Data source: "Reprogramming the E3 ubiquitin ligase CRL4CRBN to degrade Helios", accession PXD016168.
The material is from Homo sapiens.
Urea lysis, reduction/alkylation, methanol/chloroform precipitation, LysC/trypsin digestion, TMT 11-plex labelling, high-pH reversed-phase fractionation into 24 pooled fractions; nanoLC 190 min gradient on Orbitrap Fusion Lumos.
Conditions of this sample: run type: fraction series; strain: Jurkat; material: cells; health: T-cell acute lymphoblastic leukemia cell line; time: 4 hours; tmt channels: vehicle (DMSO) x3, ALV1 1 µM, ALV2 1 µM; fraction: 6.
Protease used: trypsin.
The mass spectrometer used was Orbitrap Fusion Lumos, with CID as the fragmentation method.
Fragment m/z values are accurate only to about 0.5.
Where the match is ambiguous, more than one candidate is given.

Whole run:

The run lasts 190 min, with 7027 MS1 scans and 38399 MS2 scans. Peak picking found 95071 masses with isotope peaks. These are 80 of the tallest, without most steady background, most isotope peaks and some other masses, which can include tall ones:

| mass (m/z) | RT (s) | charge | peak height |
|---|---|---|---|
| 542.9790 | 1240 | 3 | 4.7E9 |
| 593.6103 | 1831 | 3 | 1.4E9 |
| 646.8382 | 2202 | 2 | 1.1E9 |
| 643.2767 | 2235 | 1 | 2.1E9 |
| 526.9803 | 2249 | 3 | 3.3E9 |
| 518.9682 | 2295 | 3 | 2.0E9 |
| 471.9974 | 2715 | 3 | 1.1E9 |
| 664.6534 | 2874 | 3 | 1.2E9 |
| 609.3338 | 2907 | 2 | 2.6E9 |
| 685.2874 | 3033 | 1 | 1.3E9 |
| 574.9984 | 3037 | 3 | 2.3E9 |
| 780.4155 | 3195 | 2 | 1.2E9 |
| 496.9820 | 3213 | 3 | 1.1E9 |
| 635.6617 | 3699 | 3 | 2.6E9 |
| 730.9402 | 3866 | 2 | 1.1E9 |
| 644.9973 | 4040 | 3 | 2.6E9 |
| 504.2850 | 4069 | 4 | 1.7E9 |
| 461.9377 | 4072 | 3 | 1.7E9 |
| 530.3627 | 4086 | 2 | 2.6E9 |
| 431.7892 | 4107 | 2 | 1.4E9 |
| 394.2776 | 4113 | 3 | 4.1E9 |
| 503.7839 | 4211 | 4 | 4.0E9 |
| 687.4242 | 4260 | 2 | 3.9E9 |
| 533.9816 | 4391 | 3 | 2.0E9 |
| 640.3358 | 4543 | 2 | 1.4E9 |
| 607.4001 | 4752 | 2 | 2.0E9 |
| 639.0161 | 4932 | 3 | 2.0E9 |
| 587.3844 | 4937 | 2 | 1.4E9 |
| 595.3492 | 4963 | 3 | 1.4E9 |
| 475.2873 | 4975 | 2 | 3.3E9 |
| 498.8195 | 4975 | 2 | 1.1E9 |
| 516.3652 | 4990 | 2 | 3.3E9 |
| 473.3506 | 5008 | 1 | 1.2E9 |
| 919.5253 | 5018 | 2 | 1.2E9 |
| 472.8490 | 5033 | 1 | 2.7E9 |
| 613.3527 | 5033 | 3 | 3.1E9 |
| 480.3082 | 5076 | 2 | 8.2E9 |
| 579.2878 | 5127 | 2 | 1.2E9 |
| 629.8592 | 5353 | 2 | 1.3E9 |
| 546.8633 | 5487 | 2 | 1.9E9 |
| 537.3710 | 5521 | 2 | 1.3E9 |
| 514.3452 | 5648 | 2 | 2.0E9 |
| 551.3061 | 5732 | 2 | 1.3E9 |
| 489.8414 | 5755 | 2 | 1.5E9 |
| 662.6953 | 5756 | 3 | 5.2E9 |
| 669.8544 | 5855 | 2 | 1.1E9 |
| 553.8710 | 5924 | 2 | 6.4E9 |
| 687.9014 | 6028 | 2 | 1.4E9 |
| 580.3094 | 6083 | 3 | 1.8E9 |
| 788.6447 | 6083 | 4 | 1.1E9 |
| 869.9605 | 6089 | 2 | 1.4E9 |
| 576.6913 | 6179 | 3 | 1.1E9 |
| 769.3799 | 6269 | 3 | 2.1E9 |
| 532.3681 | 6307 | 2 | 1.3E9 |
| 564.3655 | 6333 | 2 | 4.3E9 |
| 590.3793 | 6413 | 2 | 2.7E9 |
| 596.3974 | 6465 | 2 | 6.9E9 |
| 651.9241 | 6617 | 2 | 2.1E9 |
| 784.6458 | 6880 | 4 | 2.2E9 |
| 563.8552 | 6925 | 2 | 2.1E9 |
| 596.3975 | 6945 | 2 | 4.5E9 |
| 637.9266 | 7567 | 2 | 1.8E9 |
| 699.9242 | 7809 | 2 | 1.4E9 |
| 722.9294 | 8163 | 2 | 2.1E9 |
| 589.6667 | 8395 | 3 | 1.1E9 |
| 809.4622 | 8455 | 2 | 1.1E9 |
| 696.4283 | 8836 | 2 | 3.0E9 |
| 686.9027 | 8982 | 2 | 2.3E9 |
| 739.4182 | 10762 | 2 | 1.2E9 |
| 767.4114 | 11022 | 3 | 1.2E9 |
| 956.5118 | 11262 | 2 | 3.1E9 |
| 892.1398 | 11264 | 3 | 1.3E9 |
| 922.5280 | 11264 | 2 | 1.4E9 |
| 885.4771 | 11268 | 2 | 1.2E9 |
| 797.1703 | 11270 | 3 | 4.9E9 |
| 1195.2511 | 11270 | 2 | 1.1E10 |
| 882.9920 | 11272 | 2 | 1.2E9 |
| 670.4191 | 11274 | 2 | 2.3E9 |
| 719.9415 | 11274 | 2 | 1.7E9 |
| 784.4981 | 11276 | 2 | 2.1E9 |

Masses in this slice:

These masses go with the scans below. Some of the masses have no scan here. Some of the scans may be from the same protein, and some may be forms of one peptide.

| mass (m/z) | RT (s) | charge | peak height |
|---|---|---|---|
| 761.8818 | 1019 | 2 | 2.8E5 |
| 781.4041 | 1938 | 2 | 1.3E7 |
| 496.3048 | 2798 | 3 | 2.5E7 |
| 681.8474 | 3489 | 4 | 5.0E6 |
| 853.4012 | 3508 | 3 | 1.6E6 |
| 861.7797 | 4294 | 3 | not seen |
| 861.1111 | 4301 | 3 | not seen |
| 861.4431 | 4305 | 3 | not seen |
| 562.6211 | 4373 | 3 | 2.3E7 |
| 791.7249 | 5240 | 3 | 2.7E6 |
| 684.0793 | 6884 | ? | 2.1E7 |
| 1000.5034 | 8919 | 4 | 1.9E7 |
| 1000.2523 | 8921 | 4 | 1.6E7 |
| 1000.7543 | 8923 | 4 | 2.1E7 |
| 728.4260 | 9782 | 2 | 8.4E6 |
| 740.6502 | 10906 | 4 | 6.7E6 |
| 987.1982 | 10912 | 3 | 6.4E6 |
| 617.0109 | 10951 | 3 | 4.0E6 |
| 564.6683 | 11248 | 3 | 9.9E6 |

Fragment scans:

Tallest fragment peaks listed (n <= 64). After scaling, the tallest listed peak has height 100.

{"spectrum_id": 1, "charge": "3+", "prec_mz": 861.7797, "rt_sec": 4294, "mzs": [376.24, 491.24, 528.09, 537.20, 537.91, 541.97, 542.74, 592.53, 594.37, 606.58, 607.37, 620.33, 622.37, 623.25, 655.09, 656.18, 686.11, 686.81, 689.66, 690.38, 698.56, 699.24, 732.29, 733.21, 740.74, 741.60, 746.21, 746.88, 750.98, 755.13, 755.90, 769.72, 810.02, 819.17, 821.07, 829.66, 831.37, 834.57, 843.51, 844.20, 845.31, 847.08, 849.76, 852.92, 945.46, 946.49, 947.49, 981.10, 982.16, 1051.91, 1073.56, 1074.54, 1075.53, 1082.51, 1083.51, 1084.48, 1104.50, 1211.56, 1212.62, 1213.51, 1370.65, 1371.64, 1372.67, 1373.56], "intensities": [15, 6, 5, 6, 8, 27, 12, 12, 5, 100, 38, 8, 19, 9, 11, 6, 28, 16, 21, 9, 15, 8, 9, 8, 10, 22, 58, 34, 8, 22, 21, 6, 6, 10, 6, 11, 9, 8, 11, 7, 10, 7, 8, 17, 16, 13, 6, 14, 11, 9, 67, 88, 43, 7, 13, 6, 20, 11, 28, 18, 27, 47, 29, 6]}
Fragment ions: 376.24 = y1 | 491.24 = y2 | 620.33 = y3 | 1073.56 = y7 | 537.20 = y7²⁺ | 1370.65 = y10 | 686.11 = y10²⁺ | 819.17 = y12²⁺ | 622.37 = b3 | 945.46 = b6 | 1082.51 = b7 | 541.97 = b7²⁺ | 1211.56 = b8 | 606.58 = b8²⁺ | 655.09 = b9²⁺ | 698.56 = b10²⁺ | 755.13 = b11²⁺ | 810.02 = y12-H2O²⁺ | 594.37 = a3 | 623.25 = b3+i
Candidate sequences:
#1 (tmt)-QTYPPEHEPSIPENLEDK(tmt) with an M+2 precursor - 90%
#2 (tmt)-QTYPPEHEPSIPEN(deam)LEDK(tmt) with an M+1 precursor - 5%
A deamidated peptide is hard to tell from a heavier isotope of the unmodified one.

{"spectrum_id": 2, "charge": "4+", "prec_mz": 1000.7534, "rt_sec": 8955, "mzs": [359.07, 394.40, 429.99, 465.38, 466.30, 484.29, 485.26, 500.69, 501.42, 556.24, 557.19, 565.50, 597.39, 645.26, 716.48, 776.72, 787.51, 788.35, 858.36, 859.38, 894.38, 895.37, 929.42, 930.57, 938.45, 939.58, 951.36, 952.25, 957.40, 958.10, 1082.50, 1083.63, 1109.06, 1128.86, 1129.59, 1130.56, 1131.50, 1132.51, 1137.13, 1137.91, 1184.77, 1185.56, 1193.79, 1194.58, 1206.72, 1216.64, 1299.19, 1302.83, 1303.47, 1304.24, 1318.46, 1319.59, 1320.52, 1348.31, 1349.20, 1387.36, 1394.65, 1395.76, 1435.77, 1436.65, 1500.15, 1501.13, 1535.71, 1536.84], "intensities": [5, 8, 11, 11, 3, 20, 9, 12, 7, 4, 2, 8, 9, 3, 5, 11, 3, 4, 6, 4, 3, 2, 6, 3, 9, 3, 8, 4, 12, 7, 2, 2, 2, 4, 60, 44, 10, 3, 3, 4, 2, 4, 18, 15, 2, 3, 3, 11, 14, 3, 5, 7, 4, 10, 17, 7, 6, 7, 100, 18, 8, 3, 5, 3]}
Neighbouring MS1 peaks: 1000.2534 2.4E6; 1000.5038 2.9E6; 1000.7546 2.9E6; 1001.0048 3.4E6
Fragment ions: 484.29 = y4 | 597.39 = y5 | 938.45 = y8 | 1082.50 = y10 | 776.72 = y14²⁺ | 1302.83 = y24²⁺ | 645.26 = b5 | 716.48 = b6 | 787.51 = b7 | 394.40 = b7²⁺ | 858.36 = b8 | 429.99 = b8²⁺ | 929.42 = b9 | 465.38 = b9²⁺ | 500.69 = b10²⁺ | 1129.59 = b11 | 1394.65 = b14 | 485.26 = y4+i | 930.57 = b9+i | 939.58 = y8+i | 1130.56 = b11+i
Candidate sequences:
#1 (tmt)-TAATAAAAAAEPPAPPPPPPPEEDPEQDSGPEDLPLVR with an M+2 precursor - 75%
#2 (tmt)-TAATAAAAAAEPPAPPPPPPPEEDPEQ(deam)DSGPEDLPLVR with an M+1 precursor - 15%
A deamidated peptide is hard to tell from a heavier isotope of the unmodified one.

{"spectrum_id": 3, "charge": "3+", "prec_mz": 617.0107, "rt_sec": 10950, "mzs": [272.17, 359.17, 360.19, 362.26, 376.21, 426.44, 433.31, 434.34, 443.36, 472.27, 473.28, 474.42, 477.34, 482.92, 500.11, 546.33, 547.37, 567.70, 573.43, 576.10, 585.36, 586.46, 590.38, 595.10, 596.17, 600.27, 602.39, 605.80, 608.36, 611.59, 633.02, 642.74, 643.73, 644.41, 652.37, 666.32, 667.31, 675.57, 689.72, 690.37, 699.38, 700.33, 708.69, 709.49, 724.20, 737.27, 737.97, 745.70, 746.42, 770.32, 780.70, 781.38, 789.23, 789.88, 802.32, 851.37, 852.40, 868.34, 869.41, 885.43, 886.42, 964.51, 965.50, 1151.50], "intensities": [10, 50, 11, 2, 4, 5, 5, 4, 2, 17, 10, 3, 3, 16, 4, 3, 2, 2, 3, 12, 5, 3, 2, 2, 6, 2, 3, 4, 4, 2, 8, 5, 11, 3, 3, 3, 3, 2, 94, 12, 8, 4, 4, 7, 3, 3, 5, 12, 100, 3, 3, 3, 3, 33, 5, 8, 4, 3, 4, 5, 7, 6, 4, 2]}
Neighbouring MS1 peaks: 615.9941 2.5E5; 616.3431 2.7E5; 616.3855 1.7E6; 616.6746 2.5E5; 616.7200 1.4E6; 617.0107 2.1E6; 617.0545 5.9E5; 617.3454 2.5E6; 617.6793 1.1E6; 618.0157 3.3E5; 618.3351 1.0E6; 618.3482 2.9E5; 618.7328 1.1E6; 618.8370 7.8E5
Fragment ions: 272.17 = y2 | 359.17 = y3 | 472.27 = y4 | 585.36 = y5 | 699.38 = y6 | 885.43 = y7 | 443.36 = y7²⁺ | 666.32 = b4 | 851.37 = b6 | 964.51 = b7 | 482.92 = b7²⁺ | 576.10 = b8²⁺ | 633.02 = b9²⁺ | 689.72 = b10²⁺ | 745.70 = b11²⁺ | 789.88 = b12²⁺ | 360.19 = y3+i | 700.33 = y6+i | 852.40 = b6+i | 965.50 = b7+i
Candidate sequences:
#1 (tmt)-YTTAGQLWNIISPR - 99%

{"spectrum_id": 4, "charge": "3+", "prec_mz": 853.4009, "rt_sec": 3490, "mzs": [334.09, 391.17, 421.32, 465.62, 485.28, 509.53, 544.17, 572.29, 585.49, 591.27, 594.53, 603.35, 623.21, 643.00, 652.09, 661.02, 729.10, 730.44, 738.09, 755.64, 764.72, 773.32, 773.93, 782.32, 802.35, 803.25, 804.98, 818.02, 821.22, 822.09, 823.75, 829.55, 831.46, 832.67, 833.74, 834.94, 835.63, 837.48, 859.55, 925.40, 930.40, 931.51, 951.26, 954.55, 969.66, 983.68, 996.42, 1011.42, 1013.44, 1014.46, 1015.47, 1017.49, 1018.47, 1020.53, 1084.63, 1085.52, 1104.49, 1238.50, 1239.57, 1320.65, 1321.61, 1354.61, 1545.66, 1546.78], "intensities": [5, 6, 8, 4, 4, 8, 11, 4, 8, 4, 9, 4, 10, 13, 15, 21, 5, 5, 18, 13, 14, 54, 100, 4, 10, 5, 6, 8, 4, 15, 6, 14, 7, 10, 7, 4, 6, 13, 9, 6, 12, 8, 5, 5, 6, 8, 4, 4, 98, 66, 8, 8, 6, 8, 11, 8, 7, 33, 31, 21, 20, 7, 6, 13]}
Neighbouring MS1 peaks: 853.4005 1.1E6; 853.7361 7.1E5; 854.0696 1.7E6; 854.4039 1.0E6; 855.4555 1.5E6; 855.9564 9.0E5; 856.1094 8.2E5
Fragment ions: 334.09 = y3 | 391.17 = y4 | 591.27 = y6 | 802.35 = y9 | 1013.44 = y12 | 1238.50 = y15 | 485.28 = b3 | 572.29 = b4 | 730.44 = b6 | 859.55 = b7 | 930.40 = b8 | 1017.49 = b9 | 1320.65 = b12 | 661.02 = b12²⁺ | 738.09 = b14²⁺ | 1545.66 = b15 | 773.32 = b15²⁺ | 822.09 = b16²⁺ | 1084.63 = b23²⁺ | 729.10 = b14-H2O²⁺ | 831.46 = a7 | 803.25 = y9+i | 931.51 = b8+i | 1014.46 = y12+i | 1018.47 = b9+i | 1239.57 = y15+i | 1321.61 = b12+i
Candidate sequences:
#1 (tmt)-ALASGTEASSTDPGAPGGPGGAEGPM(ox)A - 98%

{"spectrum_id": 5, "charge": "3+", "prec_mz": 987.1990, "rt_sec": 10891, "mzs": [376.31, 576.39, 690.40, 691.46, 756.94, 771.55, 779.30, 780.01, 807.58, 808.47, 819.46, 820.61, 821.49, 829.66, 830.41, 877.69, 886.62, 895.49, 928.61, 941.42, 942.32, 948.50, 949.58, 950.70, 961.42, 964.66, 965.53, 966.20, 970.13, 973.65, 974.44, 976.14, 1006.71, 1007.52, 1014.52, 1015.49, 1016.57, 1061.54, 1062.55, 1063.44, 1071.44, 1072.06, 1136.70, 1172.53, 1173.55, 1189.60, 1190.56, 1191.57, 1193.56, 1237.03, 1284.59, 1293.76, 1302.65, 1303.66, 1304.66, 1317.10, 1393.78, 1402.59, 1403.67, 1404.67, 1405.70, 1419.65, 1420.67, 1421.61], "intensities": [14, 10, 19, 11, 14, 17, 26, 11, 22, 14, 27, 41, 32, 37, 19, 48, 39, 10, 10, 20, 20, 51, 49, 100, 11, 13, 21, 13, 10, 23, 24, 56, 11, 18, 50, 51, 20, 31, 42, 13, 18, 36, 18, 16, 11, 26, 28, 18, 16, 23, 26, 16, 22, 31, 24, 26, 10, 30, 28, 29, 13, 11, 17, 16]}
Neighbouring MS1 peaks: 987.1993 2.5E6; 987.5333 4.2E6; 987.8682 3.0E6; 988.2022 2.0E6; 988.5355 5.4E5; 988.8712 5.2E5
Fragment ions: 376.31 = y1 | 576.39 = y3 | 690.40 = y4 | 819.46 = y5 | 948.50 = y6 | 1061.54 = y7 | 1189.60 = y8 | 1302.65 = y9 | 973.65 = y15²⁺ | 1014.52 = b7 | 1419.65 = b11 | 829.66 = b13²⁺ | 1006.71 = b16²⁺ | 964.66 = y15-H2O²⁺ | 820.61 = b13-H2O²⁺ | 1071.44 = b8 or b17²⁺
Candidate sequences:
#1 (tmt)-VTVQELDGSFNHTLQIEENSLK(tmt) - 99%

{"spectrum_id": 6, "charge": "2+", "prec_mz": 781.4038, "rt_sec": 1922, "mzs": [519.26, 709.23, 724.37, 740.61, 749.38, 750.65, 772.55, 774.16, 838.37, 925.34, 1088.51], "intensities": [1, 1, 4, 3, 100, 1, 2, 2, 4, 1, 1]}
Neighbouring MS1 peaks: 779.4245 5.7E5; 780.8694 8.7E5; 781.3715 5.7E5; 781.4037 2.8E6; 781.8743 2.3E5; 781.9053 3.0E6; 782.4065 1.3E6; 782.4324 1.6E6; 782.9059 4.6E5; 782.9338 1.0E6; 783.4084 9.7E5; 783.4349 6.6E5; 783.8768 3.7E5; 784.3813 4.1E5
Fragment ions: 772.55 = prec-H2O²⁺
Candidate sequences:
#1 (tmt)-PM(ox)YSNPPLNGAR - 90%

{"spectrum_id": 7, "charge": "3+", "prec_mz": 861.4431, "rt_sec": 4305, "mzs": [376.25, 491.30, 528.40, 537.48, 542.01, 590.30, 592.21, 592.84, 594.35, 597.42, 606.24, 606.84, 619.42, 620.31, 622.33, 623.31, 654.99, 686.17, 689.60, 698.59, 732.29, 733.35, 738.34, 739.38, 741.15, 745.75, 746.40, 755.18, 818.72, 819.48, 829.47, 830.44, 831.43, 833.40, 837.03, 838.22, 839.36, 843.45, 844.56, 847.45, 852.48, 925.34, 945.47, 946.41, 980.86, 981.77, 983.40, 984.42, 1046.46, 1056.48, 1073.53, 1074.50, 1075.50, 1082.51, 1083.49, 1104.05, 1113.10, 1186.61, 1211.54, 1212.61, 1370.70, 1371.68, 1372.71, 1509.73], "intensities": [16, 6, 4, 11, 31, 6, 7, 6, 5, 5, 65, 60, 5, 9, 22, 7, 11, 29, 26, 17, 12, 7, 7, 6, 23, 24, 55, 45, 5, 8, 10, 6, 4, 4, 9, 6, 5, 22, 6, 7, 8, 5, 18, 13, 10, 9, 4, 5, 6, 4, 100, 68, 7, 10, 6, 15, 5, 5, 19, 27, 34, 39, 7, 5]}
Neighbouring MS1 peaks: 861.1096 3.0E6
Fragment ions: none made
Candidate sequences: no peptide assigned

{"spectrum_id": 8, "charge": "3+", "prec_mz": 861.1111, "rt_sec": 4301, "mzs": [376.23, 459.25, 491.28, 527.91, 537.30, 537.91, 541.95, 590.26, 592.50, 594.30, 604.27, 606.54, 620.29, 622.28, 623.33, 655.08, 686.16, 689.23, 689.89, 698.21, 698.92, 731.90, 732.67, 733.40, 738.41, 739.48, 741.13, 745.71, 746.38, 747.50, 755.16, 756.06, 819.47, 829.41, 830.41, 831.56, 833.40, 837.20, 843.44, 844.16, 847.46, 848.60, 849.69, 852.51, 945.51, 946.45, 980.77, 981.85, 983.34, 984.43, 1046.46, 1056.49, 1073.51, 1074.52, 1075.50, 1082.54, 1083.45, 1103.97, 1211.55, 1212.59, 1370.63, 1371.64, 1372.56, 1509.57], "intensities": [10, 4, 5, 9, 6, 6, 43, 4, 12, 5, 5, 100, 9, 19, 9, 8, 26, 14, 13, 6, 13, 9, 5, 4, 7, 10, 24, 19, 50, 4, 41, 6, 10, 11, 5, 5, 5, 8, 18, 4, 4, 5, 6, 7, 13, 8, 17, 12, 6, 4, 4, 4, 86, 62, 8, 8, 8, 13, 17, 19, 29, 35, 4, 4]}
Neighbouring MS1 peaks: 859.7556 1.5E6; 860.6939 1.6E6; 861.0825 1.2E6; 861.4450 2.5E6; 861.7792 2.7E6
Fragment ions: 376.23 = y1 | 491.28 = y2 | 620.29 = y3 | 733.40 = y4 | 847.46 = y5 | 1073.51 = y7 | 537.30 = y7²⁺ | 1370.63 = y10 | 686.16 = y10²⁺ | 980.77 = y15²⁺ | 459.25 = b2 | 622.28 = b3 | 945.51 = b6 | 1082.54 = b7 | 541.95 = b7²⁺ | 1211.55 = b8 | 606.54 = b8²⁺ | 655.08 = b9²⁺ | 698.21 = b10²⁺ | 755.16 = b11²⁺ | 1046.46 = b16²⁺ | 829.41 = y5-H2O | 1056.49 = y7-NH3 | 604.27 = b3-H2O | 689.23 = b10-H2O²⁺ | 594.30 = a3 | 623.33 = b3+i | 946.45 = b6+i | 1074.52 = y7+i
Candidate sequences:
#1 (tmt)-QTYPPEHEPSIPENLEDK(tmt) - 99%

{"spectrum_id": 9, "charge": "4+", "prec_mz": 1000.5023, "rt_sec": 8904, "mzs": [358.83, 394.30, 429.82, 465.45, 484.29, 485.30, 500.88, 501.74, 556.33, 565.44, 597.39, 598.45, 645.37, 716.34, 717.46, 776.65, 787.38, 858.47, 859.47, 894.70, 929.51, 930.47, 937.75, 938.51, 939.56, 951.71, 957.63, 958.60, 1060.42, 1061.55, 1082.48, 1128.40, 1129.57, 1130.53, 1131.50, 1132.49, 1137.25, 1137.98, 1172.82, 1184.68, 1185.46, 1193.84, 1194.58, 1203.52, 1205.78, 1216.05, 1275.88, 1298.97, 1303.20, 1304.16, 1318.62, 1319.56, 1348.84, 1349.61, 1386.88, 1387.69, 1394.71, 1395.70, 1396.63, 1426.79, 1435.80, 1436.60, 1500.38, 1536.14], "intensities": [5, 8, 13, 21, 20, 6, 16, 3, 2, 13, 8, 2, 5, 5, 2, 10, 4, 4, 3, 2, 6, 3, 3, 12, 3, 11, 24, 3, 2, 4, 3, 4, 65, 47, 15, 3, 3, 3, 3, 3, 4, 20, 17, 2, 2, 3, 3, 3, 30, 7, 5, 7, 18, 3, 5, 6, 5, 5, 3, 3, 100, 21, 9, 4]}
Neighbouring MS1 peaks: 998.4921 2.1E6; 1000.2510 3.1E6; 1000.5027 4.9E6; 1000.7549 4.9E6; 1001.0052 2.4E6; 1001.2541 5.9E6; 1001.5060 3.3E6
Fragment ions: 484.29 = y4 | 597.39 = y5 | 938.51 = y8 | 1082.48 = y10 | 776.65 = y14²⁺ | 1205.78 = y22²⁺ | 1386.88 = y26²⁺ | 645.37 = b5 | 716.34 = b6 | 787.38 = b7 | 858.47 = b8 | 429.82 = b8²⁺ | 929.51 = b9 | 465.45 = b9²⁺ | 500.88 = b10²⁺ | 1129.57 = b11 | 565.44 = b11²⁺ | 1394.71 = b14 | 556.33 = b4-H2O | 485.30 = y4+i | 598.45 = y5+i | 717.46 = b6+i | 859.47 = b8+i | 930.47 = b9+i | 939.56 = y8+i | 1130.53 = b11+i | 1395.70 = b14+i
Candidate sequences:
#1 (tmt)-TAATAAAAAAEPPAPPPPPPPEEDPEQDSGPEDLPLVR with an M+1 precursor - 75%
#2 (tmt)-TAATAAAAAAEPPAPPPPPPPEEDPEQ(deam)DSGPEDLPLVR - 10%
A deamidated peptide is hard to tell from a heavier isotope of the unmodified one.

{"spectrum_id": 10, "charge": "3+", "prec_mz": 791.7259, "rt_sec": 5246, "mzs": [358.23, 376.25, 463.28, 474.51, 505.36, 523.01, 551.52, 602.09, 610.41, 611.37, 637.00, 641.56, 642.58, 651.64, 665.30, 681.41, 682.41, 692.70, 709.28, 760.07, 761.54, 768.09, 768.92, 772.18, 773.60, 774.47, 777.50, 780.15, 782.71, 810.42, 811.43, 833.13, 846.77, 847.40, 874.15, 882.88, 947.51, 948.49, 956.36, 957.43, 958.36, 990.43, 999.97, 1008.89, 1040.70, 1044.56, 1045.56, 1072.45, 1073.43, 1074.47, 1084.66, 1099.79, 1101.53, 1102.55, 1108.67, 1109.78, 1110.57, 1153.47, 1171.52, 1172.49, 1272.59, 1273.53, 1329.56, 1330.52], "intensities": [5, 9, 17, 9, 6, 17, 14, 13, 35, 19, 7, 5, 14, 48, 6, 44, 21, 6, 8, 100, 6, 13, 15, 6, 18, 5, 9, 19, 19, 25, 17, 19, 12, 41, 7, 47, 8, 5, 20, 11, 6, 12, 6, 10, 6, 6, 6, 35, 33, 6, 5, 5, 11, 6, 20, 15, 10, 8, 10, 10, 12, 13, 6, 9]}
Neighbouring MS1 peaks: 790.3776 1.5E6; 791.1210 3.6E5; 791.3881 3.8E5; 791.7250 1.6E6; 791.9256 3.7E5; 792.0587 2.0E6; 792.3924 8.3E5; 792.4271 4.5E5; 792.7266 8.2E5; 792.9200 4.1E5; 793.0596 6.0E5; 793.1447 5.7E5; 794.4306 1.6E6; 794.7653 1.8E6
Fragment ions: 376.25 = y1 | 463.28 = y2 | 610.41 = y3 | 681.41 = y4 | 810.42 = y5 | 947.51 = y6 | 474.51 = y6²⁺ | 1044.56 = y7 | 523.01 = y7²⁺ | 1101.53 = y8 | 551.52 = y8²⁺ | 602.09 = y9²⁺ | 651.64 = y10²⁺ | 1008.89 = y15²⁺ | 505.36 = b2 | 665.30 = b3 | 1072.45 = b6 | 1171.52 = b7 | 1272.59 = b8 | 637.00 = b8²⁺ | 1329.56 = b9 | 782.71 = b11²⁺ | 846.77 = b12²⁺ | 882.88 = b13²⁺ | 956.36 = b14²⁺ | 642.58 = y10-H2O²⁺ | 1153.47 = b7-H2O | 990.43 = b15-H2O²⁺ | 773.60 = y12²⁺ or b11-H2O²⁺ | 611.37 = y3+i | 682.41 = y4+i | 948.49 = y6+i | 1102.55 = y8+i
Candidate sequences:
#1 (tmt)-QFC(cam)YEDVTGPHEAFSK(tmt) - 99%

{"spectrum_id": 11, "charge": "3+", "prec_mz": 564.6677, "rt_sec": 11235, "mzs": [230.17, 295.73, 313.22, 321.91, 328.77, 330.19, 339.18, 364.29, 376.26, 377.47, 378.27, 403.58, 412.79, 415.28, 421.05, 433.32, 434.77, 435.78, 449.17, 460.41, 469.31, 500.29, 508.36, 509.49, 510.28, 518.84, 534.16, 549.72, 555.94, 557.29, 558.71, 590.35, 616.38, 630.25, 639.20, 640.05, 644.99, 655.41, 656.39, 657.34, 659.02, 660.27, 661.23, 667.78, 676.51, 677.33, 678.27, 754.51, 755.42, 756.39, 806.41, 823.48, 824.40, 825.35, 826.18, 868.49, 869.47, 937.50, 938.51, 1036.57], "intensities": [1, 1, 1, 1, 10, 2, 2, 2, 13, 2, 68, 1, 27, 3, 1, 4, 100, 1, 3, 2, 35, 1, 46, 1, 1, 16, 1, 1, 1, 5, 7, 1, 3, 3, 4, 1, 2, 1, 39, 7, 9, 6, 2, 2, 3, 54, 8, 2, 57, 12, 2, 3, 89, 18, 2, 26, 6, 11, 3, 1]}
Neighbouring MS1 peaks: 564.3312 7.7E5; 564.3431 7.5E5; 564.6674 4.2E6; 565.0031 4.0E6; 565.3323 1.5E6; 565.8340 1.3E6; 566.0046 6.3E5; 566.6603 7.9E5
Fragment ions: 376.26 = y1 | 433.32 = y2 | 677.33 = y4 | 339.18 = y4²⁺ | 824.40 = y5 | 412.79 = y5²⁺ | 937.50 = y6 | 469.31 = y6²⁺ | 1036.57 = y7 | 518.84 = y7²⁺ | 557.29 = b4 | 656.39 = b5 | 328.77 = b5²⁺ | 755.42 = b6 | 378.27 = b6²⁺ | 868.49 = b7 | 434.77 = b7²⁺ | 508.36 = b8²⁺ | 630.25 = b10²⁺ | 659.02 = b11²⁺ | 415.28 = y2-H2O | 660.27 = y4-NH3 | 806.41 = y5-H2O | 558.71 = prec-H2O³⁺ | 657.34 = b5+i | 661.23 = y4-NH3+i | 678.27 = y4+i | 756.39 = b6+i | 825.35 = y5+i | 869.47 = b7+i | 938.51 = y6+i
Candidate sequences:
#1 (tmt)-GNVGVVLFN(-nh3)FGK(tmt) - 75%

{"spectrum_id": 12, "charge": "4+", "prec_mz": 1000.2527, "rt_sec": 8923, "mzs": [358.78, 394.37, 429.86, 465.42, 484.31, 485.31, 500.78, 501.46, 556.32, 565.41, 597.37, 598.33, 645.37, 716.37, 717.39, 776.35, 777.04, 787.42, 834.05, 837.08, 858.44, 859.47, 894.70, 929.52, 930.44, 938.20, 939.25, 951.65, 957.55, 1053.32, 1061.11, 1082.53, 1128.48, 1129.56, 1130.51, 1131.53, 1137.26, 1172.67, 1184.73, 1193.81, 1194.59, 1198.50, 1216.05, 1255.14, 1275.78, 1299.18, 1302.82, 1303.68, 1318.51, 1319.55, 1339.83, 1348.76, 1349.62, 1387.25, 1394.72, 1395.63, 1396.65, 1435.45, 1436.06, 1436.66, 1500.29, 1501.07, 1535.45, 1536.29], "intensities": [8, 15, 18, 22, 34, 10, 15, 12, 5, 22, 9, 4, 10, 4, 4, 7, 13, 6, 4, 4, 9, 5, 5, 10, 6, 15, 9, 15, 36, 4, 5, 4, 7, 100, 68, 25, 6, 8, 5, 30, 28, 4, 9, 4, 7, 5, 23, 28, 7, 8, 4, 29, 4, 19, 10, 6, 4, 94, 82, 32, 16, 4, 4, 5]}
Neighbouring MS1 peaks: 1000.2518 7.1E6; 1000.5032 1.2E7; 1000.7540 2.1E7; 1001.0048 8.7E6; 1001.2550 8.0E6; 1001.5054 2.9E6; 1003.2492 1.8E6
Fragment ions: 484.31 = y4 | 597.37 = y5 | 1082.53 = y10 | 776.35 = y14²⁺ | 834.05 = y15²⁺ | 1302.82 = y24²⁺ | 1435.45 = y27²⁺ | 1535.45 = y29²⁺ | 645.37 = b5 | 716.37 = b6 | 358.78 = b6²⁺ | 787.42 = b7 | 858.44 = b8 | 429.86 = b8²⁺ | 929.52 = b9 | 465.42 = b9²⁺ | 500.78 = b10²⁺ | 1129.56 = b11 | 565.41 = b11²⁺ | 1394.72 = b14 | 556.32 = b4-H2O | 485.31 = y4+i | 598.33 = y5+i | 859.47 = b8+i | 930.44 = b9+i | 1130.51 = b11+i | 1395.63 = b14+i
Candidate sequences:
#1 (tmt)-TAATAAAAAAEPPAPPPPPPPEEDPEQDSGPEDLPLVR - 90%

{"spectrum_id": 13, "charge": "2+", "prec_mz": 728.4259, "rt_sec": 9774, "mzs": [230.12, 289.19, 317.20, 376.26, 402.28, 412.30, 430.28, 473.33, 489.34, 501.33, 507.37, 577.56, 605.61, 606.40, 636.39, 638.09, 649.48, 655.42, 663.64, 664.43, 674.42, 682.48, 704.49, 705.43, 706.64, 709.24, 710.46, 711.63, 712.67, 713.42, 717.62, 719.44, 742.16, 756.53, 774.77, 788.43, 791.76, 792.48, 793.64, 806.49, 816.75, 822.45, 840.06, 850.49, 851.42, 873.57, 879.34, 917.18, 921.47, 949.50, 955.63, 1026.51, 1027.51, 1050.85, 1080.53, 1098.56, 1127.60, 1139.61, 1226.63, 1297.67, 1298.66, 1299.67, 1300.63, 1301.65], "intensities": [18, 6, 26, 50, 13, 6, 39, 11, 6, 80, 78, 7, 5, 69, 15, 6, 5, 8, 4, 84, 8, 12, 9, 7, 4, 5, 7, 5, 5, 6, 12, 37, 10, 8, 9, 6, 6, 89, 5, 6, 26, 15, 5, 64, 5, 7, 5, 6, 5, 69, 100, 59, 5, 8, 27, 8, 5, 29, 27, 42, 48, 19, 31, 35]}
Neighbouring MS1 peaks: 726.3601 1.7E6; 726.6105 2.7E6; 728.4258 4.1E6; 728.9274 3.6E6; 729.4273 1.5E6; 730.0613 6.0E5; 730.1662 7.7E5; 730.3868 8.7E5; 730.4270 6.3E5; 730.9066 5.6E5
Fragment ions: 376.26 = y1 | 507.37 = y2 | 606.40 = y3 | 792.48 = y4 | 955.63 = y5 | 1026.51 = y6 | 1139.61 = y7 | 317.20 = b1 | 430.28 = b2 | 501.33 = b3 | 664.43 = b4 | 850.49 = b5 | 949.50 = b6 | 1080.53 = b7 | 489.34 = y2-H2O | 412.30 = b2-H2O | 289.19 = a1 | 402.28 = a2 | 473.33 = a3 | 636.39 = a4 | 822.45 = a5 | 921.47 = a6 | 719.44 = prec-H2O²⁺ | 793.64 = y4+i | 851.42 = b5+i | 1027.51 = y6+i
Candidate sequences:
#1 (tmt)-SLAYWVMK(tmt) - 99%

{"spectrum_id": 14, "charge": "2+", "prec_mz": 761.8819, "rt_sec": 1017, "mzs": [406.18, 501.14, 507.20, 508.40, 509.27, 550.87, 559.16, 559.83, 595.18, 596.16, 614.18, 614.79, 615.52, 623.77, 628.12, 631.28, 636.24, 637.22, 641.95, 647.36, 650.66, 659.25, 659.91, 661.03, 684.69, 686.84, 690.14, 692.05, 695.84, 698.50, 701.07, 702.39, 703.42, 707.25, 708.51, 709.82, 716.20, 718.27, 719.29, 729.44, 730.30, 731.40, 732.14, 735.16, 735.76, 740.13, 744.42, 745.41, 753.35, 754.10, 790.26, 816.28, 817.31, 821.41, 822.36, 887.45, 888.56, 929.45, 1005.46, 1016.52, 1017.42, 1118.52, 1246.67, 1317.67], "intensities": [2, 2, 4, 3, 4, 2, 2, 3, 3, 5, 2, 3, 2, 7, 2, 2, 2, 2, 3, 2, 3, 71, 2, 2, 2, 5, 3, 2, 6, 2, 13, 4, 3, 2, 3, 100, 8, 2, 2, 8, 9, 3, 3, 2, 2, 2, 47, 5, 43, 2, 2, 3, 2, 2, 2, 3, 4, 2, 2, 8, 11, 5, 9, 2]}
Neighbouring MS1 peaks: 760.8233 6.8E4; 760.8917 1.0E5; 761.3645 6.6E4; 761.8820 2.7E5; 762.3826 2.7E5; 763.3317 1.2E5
Fragment ions: 406.18 = y4 | 507.20 = y5 | 636.24 = y6 | 631.28 = b4 | 702.39 = b5 | 816.28 = b6 | 887.45 = b7 | 1016.52 = b8 | 753.35 = prec-H2O²⁺ | 817.31 = b6+i
Candidate sequences:
#1 (tmt)-VNSTANAETQATS - 90%

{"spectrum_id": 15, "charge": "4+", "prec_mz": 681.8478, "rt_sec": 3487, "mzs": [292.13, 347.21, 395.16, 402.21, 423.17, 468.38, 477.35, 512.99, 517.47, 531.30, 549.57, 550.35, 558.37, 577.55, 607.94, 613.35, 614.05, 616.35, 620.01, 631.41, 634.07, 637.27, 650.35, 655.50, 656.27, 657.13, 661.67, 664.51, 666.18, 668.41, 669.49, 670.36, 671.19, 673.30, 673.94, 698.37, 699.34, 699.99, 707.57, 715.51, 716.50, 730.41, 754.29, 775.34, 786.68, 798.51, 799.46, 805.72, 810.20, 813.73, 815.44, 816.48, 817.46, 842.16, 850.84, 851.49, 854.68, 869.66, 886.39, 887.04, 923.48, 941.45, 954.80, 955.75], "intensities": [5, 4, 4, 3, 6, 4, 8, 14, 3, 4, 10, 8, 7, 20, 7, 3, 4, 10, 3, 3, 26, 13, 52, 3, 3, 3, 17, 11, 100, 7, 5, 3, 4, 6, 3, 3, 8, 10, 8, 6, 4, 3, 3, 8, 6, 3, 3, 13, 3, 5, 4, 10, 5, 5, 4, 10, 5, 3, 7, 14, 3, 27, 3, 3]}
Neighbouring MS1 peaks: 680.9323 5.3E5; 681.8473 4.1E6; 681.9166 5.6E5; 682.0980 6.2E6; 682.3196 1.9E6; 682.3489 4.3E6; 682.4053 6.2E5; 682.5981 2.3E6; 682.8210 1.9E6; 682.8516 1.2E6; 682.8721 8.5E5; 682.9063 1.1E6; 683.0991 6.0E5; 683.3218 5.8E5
Fragment ions: 402.21 = y3 | 531.30 = y4 | 668.41 = y5 | 815.44 = y6 | 664.51 = y11²⁺ | 637.27 = y16³⁺ | 616.35 = b4 | 715.51 = b5 | 816.48 = b6 | 477.35 = b7²⁺ | 512.99 = b8²⁺ | 577.55 = b9²⁺ | 634.07 = b10²⁺ | 805.72 = b13²⁺ | 650.35 = y5-H2O | 817.46 = b6+i
Candidate sequences:
#1 (tmt)-SSVLVTHAELMPDQTAM(ox)HEVQR - 90%
#2 (tmt)-SSVLVTHAELM(ox)PDQTAMHEVQR - 10%
The peaks do not settle the modification site.

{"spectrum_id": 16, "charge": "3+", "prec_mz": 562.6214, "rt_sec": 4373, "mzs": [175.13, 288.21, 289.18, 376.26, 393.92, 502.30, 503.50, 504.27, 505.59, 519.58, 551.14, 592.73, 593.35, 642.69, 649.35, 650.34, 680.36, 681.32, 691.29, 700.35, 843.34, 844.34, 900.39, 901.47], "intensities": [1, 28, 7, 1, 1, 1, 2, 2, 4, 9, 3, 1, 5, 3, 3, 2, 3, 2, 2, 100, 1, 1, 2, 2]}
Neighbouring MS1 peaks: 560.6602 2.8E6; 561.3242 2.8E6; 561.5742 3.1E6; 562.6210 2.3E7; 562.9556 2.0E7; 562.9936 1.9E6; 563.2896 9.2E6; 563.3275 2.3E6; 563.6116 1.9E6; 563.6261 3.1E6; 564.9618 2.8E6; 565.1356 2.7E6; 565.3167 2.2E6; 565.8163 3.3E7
Fragment ions: 175.13 = y1 | 288.21 = y2 | 502.30 = y4 | 649.35 = y5 | 551.14 = b3 | 680.36 = b4 | 900.39 = b6 | 519.58 = b7²⁺
Candidate sequences:
#1 (tmt)-SYAEYGHFVDIR - 99%

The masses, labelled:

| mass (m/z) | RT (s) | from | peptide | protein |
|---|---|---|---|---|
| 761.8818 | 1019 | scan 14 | (tmt)-VNSTANAETQATS | RB1 |
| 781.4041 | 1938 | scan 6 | (tmt)-PM(ox)YSNPPLNGAR | GOT2 |
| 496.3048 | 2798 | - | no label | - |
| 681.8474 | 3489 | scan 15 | (tmt)-SSVLVTHAELMPDQTAM(ox)HEVQR (site uncertain) | DMXL2 |
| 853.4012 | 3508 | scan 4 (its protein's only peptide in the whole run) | (tmt)-ALASGTEASSTDPGAPGGPGGAEGPM(ox)A | UBE2S (rests on one peptide) |
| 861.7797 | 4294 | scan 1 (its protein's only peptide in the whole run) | (tmt)-QTYPPEHEPSIPENLEDK(tmt) with an M+2 precursor | PIK3CB (rests on one peptide) |
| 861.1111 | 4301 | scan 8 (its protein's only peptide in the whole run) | (tmt)-QTYPPEHEPSIPENLEDK(tmt) | PIK3CB (rests on one peptide) |
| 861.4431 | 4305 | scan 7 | no label | - |
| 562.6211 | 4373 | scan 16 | (tmt)-SYAEYGHFVDIR | TAF2 |
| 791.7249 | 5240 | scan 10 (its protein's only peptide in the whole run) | (tmt)-QFC(cam)YEDVTGPHEAFSK(tmt) | ZKSCAN2 (rests on one peptide) |
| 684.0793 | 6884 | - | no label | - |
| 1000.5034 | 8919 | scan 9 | (tmt)-TAATAAAAAAEPPAPPPPPPPEEDPEQDSGPEDLPLVR with an M+1 precursor (uncertain) | RB1 |
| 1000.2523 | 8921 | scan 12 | (tmt)-TAATAAAAAAEPPAPPPPPPPEEDPEQDSGPEDLPLVR | RB1 |
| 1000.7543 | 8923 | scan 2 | (tmt)-TAATAAAAAAEPPAPPPPPPPEEDPEQDSGPEDLPLVR with an M+2 precursor (uncertain) | RB1 |
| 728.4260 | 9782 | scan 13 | (tmt)-SLAYWVMK(tmt) | DMXL2 |
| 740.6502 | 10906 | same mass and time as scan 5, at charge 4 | (tmt)-VTVQELDGSFNHTLQIEENSLK(tmt) | TAF2 |
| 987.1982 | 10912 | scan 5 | (tmt)-VTVQELDGSFNHTLQIEENSLK(tmt) | TAF2 |
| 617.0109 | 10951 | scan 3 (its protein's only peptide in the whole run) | (tmt)-YTTAGQLWNIISPR | STARD4 (rests on one peptide) |
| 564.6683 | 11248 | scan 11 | (tmt)-GNVGVVLFN(-nh3)FGK(tmt) (uncertain) | DUT, if the peptide is right |

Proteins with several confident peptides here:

- Scans 2, 9, 12 and 14: 2 peptides of Retinoblastoma-associated protein (RB1, P06400). These scans cover residues 9-46 and 622-634 of its 928 residues.
- Scans 5 and 16: 2 peptides of Transcription initiation factor TFIID subunit 2 (TAF2, Q6P1X5). These scans cover residues 566-587 and 876-887 of its 1199 residues.
- Scans 13 and 15: 2 peptides of DmX-like protein 2 (DMXL2, Q8TDJ6). These scans cover residues 325-346 and 1799-1806 of its 3036 residues.